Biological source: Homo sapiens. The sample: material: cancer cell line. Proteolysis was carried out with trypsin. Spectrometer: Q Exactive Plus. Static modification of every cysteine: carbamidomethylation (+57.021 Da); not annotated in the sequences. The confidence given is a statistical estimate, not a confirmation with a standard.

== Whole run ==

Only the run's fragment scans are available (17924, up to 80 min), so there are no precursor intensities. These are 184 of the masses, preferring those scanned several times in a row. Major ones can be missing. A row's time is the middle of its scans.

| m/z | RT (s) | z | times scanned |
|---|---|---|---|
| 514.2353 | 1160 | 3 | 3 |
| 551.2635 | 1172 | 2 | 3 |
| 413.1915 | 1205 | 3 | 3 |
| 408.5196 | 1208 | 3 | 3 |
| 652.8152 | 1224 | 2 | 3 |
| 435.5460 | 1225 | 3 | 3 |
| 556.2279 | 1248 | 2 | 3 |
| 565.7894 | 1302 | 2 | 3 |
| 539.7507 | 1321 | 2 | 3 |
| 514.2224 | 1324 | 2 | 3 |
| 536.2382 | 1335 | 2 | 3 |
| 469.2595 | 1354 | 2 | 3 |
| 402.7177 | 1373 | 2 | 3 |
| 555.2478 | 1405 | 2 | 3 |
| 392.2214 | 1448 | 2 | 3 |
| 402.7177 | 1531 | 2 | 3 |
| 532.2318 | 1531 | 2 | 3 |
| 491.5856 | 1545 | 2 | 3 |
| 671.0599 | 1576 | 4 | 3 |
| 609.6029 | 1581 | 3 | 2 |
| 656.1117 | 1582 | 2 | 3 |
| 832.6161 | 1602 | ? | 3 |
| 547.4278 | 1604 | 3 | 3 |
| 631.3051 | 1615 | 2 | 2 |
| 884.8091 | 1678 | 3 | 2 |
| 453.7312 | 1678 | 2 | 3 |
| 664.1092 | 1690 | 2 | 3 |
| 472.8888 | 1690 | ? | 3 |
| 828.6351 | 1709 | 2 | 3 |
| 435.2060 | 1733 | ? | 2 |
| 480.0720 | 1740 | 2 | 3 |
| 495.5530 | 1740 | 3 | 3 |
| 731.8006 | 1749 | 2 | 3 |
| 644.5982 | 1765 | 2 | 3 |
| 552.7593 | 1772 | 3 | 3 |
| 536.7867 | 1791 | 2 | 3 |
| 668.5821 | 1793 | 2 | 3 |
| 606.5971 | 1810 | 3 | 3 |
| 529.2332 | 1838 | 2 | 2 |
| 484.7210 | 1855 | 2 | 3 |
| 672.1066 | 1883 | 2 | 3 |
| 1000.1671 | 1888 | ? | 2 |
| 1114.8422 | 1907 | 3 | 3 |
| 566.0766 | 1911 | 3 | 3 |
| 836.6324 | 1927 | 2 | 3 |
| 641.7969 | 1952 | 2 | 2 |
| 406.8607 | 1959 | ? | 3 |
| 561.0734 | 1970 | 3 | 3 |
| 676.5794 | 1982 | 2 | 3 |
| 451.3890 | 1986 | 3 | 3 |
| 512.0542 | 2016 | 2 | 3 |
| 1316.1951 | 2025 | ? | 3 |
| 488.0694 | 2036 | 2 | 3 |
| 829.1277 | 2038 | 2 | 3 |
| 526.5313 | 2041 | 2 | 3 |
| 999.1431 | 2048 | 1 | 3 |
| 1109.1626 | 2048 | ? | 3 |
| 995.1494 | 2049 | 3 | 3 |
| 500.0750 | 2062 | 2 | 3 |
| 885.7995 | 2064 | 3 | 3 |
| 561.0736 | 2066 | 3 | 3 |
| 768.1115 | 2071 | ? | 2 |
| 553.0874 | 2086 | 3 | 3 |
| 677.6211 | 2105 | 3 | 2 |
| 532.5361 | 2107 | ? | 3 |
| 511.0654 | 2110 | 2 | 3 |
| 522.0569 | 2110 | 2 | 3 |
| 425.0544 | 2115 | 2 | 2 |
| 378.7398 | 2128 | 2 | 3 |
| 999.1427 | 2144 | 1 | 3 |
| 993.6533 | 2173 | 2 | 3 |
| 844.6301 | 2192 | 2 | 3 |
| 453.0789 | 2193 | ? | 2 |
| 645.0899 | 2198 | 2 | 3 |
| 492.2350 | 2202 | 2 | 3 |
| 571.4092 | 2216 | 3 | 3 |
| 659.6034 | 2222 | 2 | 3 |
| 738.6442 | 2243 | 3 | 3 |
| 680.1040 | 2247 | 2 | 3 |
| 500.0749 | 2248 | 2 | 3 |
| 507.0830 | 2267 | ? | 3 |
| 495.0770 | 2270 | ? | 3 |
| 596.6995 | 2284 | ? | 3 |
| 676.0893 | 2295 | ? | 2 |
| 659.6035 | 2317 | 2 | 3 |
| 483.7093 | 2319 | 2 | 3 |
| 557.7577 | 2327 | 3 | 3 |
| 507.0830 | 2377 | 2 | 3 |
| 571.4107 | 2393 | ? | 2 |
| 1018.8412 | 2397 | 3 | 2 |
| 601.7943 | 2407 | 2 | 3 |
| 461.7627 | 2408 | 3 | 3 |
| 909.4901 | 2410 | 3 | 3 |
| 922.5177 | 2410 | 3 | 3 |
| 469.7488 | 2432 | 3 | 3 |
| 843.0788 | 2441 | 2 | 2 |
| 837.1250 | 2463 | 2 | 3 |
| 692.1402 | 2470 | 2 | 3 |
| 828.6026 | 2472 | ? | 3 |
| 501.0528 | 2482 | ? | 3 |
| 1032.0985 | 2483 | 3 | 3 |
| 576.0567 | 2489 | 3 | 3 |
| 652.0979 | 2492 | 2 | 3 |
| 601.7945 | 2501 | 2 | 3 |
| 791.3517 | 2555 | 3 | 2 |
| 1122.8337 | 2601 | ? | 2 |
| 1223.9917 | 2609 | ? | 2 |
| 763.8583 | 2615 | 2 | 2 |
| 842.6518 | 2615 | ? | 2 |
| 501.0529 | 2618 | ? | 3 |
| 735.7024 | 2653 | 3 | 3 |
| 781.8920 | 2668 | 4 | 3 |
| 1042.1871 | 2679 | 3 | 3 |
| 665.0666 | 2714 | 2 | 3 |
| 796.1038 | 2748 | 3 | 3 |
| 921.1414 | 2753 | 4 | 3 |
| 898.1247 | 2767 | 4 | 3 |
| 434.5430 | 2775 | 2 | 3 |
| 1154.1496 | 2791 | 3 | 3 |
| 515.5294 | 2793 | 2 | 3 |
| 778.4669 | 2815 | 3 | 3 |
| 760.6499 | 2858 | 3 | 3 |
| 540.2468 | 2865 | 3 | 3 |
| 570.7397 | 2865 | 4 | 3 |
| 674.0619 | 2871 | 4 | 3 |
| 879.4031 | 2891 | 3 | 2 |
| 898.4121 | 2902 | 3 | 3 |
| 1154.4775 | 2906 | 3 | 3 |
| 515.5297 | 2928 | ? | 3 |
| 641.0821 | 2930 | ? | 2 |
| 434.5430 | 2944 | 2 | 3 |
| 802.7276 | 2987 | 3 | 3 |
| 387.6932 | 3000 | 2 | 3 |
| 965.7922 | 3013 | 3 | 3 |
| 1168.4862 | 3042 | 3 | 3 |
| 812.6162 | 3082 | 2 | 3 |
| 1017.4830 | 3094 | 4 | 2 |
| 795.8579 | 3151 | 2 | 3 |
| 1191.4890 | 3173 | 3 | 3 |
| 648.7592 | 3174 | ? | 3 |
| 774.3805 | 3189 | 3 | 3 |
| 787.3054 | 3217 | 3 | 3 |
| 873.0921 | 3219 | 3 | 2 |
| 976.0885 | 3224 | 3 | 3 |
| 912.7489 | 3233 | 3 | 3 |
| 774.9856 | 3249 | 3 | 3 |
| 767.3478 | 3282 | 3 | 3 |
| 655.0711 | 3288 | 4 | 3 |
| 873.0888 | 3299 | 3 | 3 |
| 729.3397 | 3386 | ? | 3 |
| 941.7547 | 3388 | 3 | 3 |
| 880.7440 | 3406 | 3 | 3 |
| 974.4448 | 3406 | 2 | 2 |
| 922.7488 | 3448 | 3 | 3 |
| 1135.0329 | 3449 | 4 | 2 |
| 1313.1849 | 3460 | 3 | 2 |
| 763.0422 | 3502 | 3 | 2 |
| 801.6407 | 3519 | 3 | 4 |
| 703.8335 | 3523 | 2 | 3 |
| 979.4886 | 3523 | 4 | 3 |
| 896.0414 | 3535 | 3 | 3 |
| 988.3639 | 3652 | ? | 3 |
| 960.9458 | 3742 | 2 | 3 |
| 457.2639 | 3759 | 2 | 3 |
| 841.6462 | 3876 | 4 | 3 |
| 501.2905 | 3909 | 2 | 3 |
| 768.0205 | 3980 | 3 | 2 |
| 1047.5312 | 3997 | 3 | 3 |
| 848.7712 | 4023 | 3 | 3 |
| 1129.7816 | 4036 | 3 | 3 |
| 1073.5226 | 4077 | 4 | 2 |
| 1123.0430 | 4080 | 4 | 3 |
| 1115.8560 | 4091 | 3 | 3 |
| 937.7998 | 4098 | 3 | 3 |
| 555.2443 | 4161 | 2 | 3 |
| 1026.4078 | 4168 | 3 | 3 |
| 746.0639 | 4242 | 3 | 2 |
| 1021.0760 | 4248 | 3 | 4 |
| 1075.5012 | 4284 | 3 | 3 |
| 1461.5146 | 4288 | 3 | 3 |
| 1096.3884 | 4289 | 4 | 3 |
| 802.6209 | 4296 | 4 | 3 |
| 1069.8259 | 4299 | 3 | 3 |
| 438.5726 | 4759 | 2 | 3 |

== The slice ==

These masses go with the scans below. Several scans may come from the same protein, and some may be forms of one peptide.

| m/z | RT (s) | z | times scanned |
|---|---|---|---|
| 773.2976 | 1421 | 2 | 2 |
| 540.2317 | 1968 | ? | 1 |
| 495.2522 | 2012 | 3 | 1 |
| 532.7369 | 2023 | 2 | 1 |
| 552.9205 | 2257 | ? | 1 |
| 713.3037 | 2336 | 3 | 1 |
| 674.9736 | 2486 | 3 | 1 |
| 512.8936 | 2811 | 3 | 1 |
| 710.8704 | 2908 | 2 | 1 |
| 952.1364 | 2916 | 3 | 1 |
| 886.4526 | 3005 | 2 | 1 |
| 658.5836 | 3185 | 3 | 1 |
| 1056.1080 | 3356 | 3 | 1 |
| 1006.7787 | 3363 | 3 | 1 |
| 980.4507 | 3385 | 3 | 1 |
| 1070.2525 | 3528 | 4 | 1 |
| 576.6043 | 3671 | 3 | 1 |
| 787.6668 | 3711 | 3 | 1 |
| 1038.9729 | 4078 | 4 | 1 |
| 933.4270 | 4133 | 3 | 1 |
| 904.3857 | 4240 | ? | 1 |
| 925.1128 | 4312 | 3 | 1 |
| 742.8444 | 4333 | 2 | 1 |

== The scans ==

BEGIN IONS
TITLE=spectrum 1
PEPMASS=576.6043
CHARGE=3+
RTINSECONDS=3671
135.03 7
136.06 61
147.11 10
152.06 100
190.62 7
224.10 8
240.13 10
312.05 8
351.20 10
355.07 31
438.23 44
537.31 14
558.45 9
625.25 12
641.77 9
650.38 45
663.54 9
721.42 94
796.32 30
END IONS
Ions assigned: y1 147.11; y3 351.20; y4 438.23; y5 537.31; y6 650.38; y7 721.42; b3-H3PO4 224.10; b8-H3PO4 625.25; b10-H3PO4 796.32
Proposed peptide: S(ph)PGGGSEANGLALVSGFK
Match confidence: 0.90
Close rivals: SPGGGS(ph)EANGLALVSGFK (prob. 0.10)
Positional isomers that this scan does not fully resolve.

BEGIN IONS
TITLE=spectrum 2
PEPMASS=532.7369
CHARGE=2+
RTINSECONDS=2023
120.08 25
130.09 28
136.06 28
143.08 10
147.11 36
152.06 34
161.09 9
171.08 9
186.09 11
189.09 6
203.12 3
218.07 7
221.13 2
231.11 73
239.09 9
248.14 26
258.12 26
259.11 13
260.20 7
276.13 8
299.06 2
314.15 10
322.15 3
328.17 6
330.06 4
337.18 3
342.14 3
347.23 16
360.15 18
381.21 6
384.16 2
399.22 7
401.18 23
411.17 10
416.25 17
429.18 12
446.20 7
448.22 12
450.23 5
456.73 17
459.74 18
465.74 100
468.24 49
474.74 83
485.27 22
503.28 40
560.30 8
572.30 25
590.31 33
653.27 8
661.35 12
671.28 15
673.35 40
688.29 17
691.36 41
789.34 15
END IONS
Ions assigned: y1 147.11; y2 260.20; y3 347.23; y6 688.29; y7 789.34; b2 276.13; y1-NH3 130.09; y4-H3PO4 416.25; y5-H3PO4 503.28; y6-H3PO4 590.31; y7-H3PO4 691.36; b2-H2O 258.12; b2-NH3 259.11; b3-NH3 360.15; b4-H2O 446.20; a2 248.14; imm(F) 120.08
Proposed peptide: QFTSSS(ph)SIK
Match confidence: 0.85
Close rivals: QFTSS(ph)SSIK (prob. 0.10)
Positional isomers that this scan does not fully resolve.

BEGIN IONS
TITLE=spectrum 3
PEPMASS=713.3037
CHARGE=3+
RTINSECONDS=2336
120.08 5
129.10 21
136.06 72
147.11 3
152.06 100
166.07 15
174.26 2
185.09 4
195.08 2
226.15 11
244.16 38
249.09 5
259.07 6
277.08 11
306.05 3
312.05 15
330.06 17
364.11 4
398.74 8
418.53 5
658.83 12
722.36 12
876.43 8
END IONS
Ions assigned: y1 147.11; y2 244.16; y8 876.43; y12(2+) 658.83; b2 277.08; b3 364.11; y1-H2O 129.10; y2-H2O 226.15; b2-H2O 259.07; a2 249.09; imm(F) 120.08
Proposed peptide: M(ox)ESSFGS(ph)PSKQESSESLPK
Match confidence: 0.65
Close rivals: M(ox)ESS(ph)FGSPSKQESSESLPK (prob. 0.20); none of these (prob. 0.15)
Positional isomers that this scan does not fully resolve.

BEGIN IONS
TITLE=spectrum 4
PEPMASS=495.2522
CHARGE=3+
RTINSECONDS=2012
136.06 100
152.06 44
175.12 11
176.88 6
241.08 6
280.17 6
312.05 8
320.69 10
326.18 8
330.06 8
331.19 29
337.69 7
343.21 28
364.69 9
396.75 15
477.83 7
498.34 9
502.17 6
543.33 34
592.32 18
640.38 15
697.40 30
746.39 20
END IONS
Ions assigned: y1 175.12; y3 343.21; y5 543.33; y6 640.38; y6(2+) 320.69; y7 697.40; y3-NH3 326.18; b6-H3PO4 592.32; b8-H3PO4 746.39
Proposed peptide: TPRPAS(ph)PGPSLPAR
Match confidence: 0.50
Close rivals: T(ph)PRPASPGPSLPAR (prob. 0.40)
Positional isomers that this scan does not fully resolve.

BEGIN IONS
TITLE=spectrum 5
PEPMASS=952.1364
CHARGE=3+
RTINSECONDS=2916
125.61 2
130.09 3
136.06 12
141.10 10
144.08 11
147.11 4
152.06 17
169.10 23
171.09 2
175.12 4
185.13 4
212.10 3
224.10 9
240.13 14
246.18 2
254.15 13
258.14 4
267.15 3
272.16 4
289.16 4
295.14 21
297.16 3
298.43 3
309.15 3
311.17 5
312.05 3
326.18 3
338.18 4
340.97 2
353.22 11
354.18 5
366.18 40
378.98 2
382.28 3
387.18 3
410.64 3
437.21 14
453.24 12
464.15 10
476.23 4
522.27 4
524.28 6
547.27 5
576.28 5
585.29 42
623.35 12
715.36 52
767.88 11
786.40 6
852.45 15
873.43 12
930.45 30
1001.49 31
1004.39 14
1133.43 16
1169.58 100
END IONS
Ions assigned: y1 147.11; y5 547.27; y7 715.36; y8 786.40; y9 873.43; y9(2+) 437.21; y10 930.45; y11 1001.49; y13 1169.58; y13(2+) 585.29; b2 185.13; b3 272.16; y1-NH3 130.09; y2-H2O 258.14; y3-H2O 387.18; y18-H3PO4(2+) 767.88; b3-H2O 254.15; b4-H2O 353.22; int PA-CO 141.10; int PA 169.10; int AAP 240.13; int AAPG 297.16; int AAPA 311.17; int PAGGA 354.18; int PAGGAV 453.24; int PGS(ph)AA 464.15
Proposed peptide: LASVPAGGAVAVSAAPGS(ph)AAPAAGSAPAAAEEK
Match confidence: 0.85
Close rivals: none of these (prob. 0.15)

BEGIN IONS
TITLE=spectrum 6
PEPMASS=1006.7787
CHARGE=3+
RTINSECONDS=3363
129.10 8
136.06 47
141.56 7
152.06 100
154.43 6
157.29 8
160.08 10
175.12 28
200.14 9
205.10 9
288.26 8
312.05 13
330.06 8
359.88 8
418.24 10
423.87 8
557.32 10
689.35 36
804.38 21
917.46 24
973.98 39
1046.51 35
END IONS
Ions assigned: y1 175.12; y3 418.24; y6 689.35; y7 804.38; y8 917.46; y9 1046.51; y18(2+) 973.98; a2 205.10
Proposed peptide: MTNNEDSLS(ph)PTSSTLSNLELDAAEKDR
Match confidence: 0.55
Close rivals: MTNNEDS(ph)LSPTSSTLSNLELDAAEKDR (prob. 0.20); MT(ph)NNEDSLSPTSSTLSNLELDAAEKDR (prob. 0.10); none of these (prob. 0.15)
Positional isomers that this scan does not fully resolve.

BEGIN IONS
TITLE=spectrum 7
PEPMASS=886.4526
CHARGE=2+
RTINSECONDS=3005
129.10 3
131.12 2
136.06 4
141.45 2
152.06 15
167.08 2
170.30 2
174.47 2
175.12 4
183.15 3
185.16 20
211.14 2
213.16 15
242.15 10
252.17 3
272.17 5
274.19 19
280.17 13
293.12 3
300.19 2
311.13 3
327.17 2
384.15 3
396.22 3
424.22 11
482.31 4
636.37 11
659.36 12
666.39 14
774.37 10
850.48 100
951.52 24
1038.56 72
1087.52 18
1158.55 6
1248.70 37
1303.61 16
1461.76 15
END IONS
Ions assigned: y1 175.12; y2 272.17; y4 482.31; y6 666.39; y8 850.48; y9 951.52; y10 1038.56; y12 1248.70; b2 213.16; b3 300.19; y13-H3PO4(2+) 659.36; y15-H3PO4 1461.76; b7-H3PO4 636.37; a2 185.16; int PI-CO 183.15; int PI 211.14
Proposed peptide: IVSGS(ph)PISTPSPSPLPR
Match confidence: 0.99

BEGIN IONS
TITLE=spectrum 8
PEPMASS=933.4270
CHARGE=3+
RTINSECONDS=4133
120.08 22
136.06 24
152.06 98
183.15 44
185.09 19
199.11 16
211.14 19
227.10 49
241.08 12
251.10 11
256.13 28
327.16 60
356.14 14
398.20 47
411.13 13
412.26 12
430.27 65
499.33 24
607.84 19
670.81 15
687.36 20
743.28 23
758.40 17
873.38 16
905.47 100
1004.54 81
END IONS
Ions assigned: y4 430.27; y6 687.36; y7 758.40; y8 905.47; y9 1004.54; y11(2+) 607.84; y4-H2O 412.26; int PEE 356.14; int PEEEEE 743.28; imm(F) 120.08
Proposed peptide: S(ph)TFSLPEEEEEPEPLVFAEQPSVK
Match confidence: 0.50
Close rivals: STFS(ph)LPEEEEEPEPLVFAEQPSVK (prob. 0.25); ST(ph)FSLPEEEEEPEPLVFAEQPSVK (prob. 0.10)
Positional isomers that this scan does not fully resolve.

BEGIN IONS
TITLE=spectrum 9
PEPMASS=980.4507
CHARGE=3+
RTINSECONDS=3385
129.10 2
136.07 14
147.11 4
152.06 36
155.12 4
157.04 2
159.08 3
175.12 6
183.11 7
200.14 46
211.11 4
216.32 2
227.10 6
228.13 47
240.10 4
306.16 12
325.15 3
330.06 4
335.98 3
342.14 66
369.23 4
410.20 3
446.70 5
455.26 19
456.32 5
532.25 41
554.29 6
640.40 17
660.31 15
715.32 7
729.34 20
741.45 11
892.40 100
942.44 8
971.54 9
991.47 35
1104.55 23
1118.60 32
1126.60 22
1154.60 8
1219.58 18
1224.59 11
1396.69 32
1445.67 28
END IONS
Ions assigned: y1 175.12; y2 306.16; y4 532.25; y5 660.31; y23(3+) 942.44; b2 228.13; b4 455.26; b10 1154.60; b12 1396.69; y6-H3PO4 729.34; y7-H3PO4 892.40; y7-H3PO4(2+) 446.70; y8-H3PO4 991.47; y9-H3PO4 1104.55; y10-H3PO4 1219.58; y12-H3PO4 1445.67; b2-NH3 211.11; b3-NH3 325.15; a2 200.14; a10 1126.60; int PE 227.10
Proposed peptide: NLNIINTHAYNQPEDLVYS(ph)QPEMR
Match confidence: 0.99

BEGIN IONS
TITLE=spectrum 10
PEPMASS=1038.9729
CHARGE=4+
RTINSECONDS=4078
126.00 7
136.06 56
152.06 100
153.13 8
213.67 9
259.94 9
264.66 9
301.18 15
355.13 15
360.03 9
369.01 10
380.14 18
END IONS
Ions assigned: y3 301.18; y5(2+) 264.66; b3 380.14
Proposed peptide: TDYYPEEMS(ph)PPLMNSVS(ph)PPQALLQENHPSVIVQPGK
Match confidence: 0.20
Close rivals: TDYYPEEMS(ph)PPLMNSVSPPQALLQENHPS(ph)VIVQPGK (prob. 0.10); TDYYPEEMSPPLMNSVS(ph)PPQALLQENHPS(ph)VIVQPGK (prob. 0.10); TDYYPEEMSPPLMNS(ph)VS(ph)PPQALLQENHPSVIVQPGK (prob. 0.05); none of these (prob. 0.55)
Positional isomers that this scan does not fully resolve.

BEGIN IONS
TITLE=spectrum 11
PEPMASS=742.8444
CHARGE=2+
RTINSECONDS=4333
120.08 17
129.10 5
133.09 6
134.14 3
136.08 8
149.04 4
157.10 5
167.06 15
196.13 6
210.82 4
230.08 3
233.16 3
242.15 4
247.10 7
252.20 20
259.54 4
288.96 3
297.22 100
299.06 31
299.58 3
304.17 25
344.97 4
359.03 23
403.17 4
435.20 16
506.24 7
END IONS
Ions assigned: nothing assigned
Proposed peptide: no peptide assigned

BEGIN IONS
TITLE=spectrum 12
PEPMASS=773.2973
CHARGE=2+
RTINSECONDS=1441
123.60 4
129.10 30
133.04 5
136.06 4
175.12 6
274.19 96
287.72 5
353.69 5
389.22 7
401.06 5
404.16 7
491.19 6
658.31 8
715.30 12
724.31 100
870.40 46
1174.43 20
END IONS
Ions assigned: y1 175.12; y2 274.19; y3 389.22; b3 404.16; b4 491.19; y6-H3PO4 658.31; y8-H3PO4 870.40; b11-H3PO4 1174.43; p-H3PO4(2+) 724.31; imm(C(cam)) 133.04
Proposed peptide: KCDSSPDS(ph)AEDVR
Match confidence: 0.95

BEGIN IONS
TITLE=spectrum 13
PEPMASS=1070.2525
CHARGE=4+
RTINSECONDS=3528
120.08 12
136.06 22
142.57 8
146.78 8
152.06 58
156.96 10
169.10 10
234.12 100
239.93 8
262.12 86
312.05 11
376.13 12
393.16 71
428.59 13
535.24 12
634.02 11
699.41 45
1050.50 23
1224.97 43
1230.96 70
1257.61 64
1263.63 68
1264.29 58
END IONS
Ions assigned: nothing assigned
Proposed peptide: no reliable match

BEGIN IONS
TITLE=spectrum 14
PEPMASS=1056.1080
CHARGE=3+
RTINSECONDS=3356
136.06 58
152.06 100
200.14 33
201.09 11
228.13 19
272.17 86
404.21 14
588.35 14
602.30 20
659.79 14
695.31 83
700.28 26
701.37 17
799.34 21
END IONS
Ions assigned: y2 272.17; y5 700.28; y6 799.34; b2 228.13; b11(2+) 659.79; b12(2+) 695.31; y5-H3PO4 602.30; y6-H3PO4 701.37; a2 200.14; int EA 201.09
Proposed peptide: NIIEATHM(ox)YDNAAEACSTTEEVFNS(ph)PR
Match confidence: 0.60
Close rivals: none of these (prob. 0.40)

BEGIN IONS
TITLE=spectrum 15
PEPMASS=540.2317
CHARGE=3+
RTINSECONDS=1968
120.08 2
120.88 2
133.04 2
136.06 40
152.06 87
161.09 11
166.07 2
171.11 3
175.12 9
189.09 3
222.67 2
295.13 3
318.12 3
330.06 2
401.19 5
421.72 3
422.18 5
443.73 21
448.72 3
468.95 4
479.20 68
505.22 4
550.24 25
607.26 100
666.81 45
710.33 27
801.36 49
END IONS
Ions assigned: y1 175.12; y3 422.18; y4 479.20; y5 550.24; y6 607.26; b2 189.09; b4 505.22; y2-NH3 318.12; y6-H2O(2+) 295.13; y13-H3PO4(2+) 666.81; y14-H3PO4(2+) 710.33; b8-H3PO4 801.36; b8-H3PO4(2+) 401.19; a2 161.09; int GL 171.11; imm(C(cam)) 133.04
Proposed peptide: TSCRLS(ph)GGLGAGSCR
Match confidence: 0.99

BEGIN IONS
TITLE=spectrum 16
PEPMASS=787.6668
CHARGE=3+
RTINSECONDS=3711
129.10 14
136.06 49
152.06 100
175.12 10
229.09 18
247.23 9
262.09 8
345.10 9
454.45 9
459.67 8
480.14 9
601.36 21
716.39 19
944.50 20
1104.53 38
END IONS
Ions assigned: y1 175.12; y5 601.36; y6 716.39; y8 944.50; y9 1104.53; b8-H3PO4(2+) 459.67
Proposed peptide: S(ph)NDRNSM(ox)DIQCEVDALLER
Match confidence: 0.45
Close rivals: SNDRNS(ph)M(ox)DIQCEVDALLER (prob. 0.40)
Positional isomers that this scan does not fully resolve.

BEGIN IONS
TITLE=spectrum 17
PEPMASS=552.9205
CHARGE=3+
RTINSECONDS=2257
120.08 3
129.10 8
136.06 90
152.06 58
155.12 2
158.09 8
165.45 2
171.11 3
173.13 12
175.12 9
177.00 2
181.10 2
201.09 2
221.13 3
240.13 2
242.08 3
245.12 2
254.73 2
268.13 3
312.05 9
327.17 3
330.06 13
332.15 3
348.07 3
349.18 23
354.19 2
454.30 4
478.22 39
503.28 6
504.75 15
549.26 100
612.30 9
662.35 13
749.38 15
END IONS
Ions assigned: y1 175.12; y3 349.18; y4 478.22; y5 549.26; y6 662.35; y7 749.38; y1-NH3 158.09; y2-NH3 245.12; y3-NH3 332.15; b3-H3PO4 242.08; b6-H3PO4 612.30; int AE 201.09
Proposed peptide: GDS(ph)LKEPTSIAESSR
Match confidence: 0.90
Close rivals: GDSLKEPT(ph)SIAESSR (prob. 0.05)
Positional isomers that this scan does not fully resolve.

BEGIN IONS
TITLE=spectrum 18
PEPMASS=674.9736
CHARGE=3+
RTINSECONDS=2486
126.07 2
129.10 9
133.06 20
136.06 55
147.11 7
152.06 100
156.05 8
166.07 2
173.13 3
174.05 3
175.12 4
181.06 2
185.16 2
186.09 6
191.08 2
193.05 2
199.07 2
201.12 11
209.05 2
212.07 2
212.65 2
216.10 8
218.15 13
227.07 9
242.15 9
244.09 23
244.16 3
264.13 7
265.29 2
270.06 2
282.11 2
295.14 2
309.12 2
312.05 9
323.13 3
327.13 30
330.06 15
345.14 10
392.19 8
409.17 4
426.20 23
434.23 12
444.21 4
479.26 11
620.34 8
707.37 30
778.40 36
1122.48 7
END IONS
Ions assigned: nothing assigned
Proposed peptide: unassigned

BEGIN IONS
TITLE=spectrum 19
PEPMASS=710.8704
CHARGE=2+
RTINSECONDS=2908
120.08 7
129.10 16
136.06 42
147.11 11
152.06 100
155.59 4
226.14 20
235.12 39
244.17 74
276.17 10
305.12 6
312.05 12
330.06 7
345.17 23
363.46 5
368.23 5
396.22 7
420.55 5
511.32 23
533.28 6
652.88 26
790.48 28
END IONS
Ions assigned: y1 147.11; y2 244.17; y5 511.32; b2 235.12; b5 533.28; y1-H2O 129.10; y8-H3PO4 790.48; b3-H2O 345.17; int PQGL 396.22
Proposed peptide: HPQGLPLS(ph)PGLPK
Match confidence: 0.90

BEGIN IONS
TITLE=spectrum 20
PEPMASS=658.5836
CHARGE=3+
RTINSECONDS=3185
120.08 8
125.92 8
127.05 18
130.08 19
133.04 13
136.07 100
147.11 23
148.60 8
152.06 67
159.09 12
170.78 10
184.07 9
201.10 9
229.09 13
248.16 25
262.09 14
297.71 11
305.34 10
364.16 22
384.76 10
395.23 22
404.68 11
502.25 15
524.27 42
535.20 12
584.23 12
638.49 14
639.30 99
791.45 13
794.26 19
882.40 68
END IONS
Ions assigned: y1 147.11; y2 248.16; y3 395.23; y4 524.27; y5 639.30; y7 882.40; b4 229.09; y6-NH3(2+) 404.68; a4 201.10; int TC 262.09; imm(F) 120.08; imm(C(cam)) 133.04; imm(Y) 136.07; imm(W) 159.09
Proposed peptide: GGGGYTCQS(ph)GSGWDEFTK
Match confidence: 0.55
Close rivals: GGGGYTCQSGS(ph)GWDEFTK (prob. 0.15); GGGGYT(ph)CQSGSGWDEFTK (prob. 0.15); GGGGY(ph)TCQSGSGWDEFTK (prob. 0.05)
Positional isomers that this scan does not fully resolve.

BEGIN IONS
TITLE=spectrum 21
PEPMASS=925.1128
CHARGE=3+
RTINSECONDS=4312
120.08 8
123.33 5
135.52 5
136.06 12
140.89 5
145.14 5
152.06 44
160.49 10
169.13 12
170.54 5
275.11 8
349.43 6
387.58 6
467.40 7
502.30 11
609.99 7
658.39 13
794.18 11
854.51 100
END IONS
Ions assigned: y4 502.30; y6 658.39; y8 854.51; imm(F) 120.08
Proposed peptide: NSSSGVS(ph)PLYSPVSFCGIPVGVLQNK
Match confidence: 0.20
Close rivals: NSSSGVSPLYS(ph)PVSFCGIPVGVLQNK (prob. 0.15); NSSSGVSPLY(ph)SPVSFCGIPVGVLQNK (prob. 0.05); NSSSGVSPLYSPVS(ph)FCGIPVGVLQNK (prob. 0.05); none of these (prob. 0.55)
Positional isomers that this scan does not fully resolve.

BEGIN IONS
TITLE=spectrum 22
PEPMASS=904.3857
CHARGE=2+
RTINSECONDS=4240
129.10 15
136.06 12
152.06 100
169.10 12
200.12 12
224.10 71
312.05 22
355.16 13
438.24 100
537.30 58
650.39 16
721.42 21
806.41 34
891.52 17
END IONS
Compared with scan 1, the neutral mass is about 79.97 Da heavier. The peaks in common include scan 1's y4, y5, y6 and y7.
Ions assigned: y4 438.24; y5 537.30; y6 650.39; y7 721.42; y9 891.52; y1-H2O 129.10; b3-H3PO4 224.10
Proposed peptide: S(ph)PGGGS(ph)EANGLALVSGFK
Match confidence: 0.90

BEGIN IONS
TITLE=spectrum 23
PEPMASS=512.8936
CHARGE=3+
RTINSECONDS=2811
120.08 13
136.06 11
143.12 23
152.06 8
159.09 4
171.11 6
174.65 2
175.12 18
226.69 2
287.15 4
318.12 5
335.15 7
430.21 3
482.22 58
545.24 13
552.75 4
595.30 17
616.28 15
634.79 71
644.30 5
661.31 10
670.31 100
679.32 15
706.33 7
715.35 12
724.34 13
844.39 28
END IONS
Ions assigned: y1 175.12; y2 335.15; y3 482.22; y4 595.30; y5 724.34; b2 171.11; y2-NH3 318.12; y5-H2O 706.33; y10-H3PO4(2+) 634.79; y11-H3PO4(2+) 670.31; b7-H3PO4 715.35; b8-H3PO4 844.39; a2 143.12; imm(F) 120.08
Proposed peptide: VAFRGS(ph)DEIFCR
Match confidence: 0.99

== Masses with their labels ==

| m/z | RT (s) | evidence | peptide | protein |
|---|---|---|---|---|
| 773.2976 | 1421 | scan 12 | KCDSSPDS(ph)AEDVR | AHSG of Bos taurus, a contaminant |
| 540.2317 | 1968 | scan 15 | TSCRLS(ph)GGLGAGSCR | KRT17 (or a close relative), a contaminant |
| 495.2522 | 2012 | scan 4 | TPRPAS(ph)PGPSLPAR (site uncertain) | MICALL2 |
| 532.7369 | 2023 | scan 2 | QFTSSS(ph)SIK (site uncertain) | KRT17 (or a close relative), a contaminant |
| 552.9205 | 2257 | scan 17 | GDS(ph)LKEPTSIAESSR (site uncertain) | ZDHHC5 |
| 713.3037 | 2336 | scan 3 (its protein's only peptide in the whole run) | M(ox)ESSFGS(ph)PSKQESSESLPK (site uncertain) | ATF7IP (rests on one peptide) |
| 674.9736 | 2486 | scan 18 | unlabelled | - |
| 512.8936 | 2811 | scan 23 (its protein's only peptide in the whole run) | VAFRGS(ph)DEIFCR | RAPGEFL1 (rests on one peptide) |
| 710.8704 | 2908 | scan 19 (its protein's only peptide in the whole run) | HPQGLPLS(ph)PGLPK | TPRXL (rests on one peptide) |
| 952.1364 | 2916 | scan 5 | LASVPAGGAVAVSAAPGS(ph)AAPAAGSAPAAAEEK | RPLP2 |
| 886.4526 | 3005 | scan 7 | IVSGS(ph)PISTPSPSPLPR | YEATS2 |
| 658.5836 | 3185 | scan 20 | GGGGYTCQS(ph)GSGWDEFTK (site uncertain) | DSP |
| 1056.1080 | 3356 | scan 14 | NIIEATHM(ox)YDNAAEACSTTEEVFNS(ph)PR (uncertain) | ARHGAP35, if the peptide is right |
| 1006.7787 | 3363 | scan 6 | MTNNEDSLS(ph)PTSSTLSNLELDAAEKDR (site uncertain) | MRTFB |
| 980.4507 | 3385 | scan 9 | NLNIINTHAYNQPEDLVYS(ph)QPEMR | PTPN14 |
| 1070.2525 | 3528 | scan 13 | unlabelled | - |
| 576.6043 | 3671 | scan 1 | S(ph)PGGGSEANGLALVSGFK (site uncertain) | TJP3 |
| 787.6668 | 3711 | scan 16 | S(ph)NDRNSM(ox)DIQCEVDALLER (site uncertain) | KIF23 |
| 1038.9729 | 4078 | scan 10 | TDYYPEEMS(ph)PPLMNSVS(ph)PPQALLQENHPSVIVQPGK (only a guess) | KLF3, if the peptide is right |
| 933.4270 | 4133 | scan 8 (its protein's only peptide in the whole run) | S(ph)TFSLPEEEEEPEPLVFAEQPSVK (site uncertain) | TRAF7 (rests on one peptide) |
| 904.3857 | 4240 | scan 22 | S(ph)PGGGS(ph)EANGLALVSGFK | TJP3 |
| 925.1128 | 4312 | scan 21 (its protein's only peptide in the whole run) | NSSSGVS(ph)PLYSPVSFCGIPVGVLQNK (only a guess) | WDR11, if the peptide is right (rests on one peptide) |
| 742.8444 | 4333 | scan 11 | unlabelled | - |

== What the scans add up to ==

- Scans 2 and 15: 2 peptides of Keratin, type I cytoskeletal 17 (KRT17, Q04695), a common contaminant. These scans cover residues 7-15 and 27-41 of its 432 residues.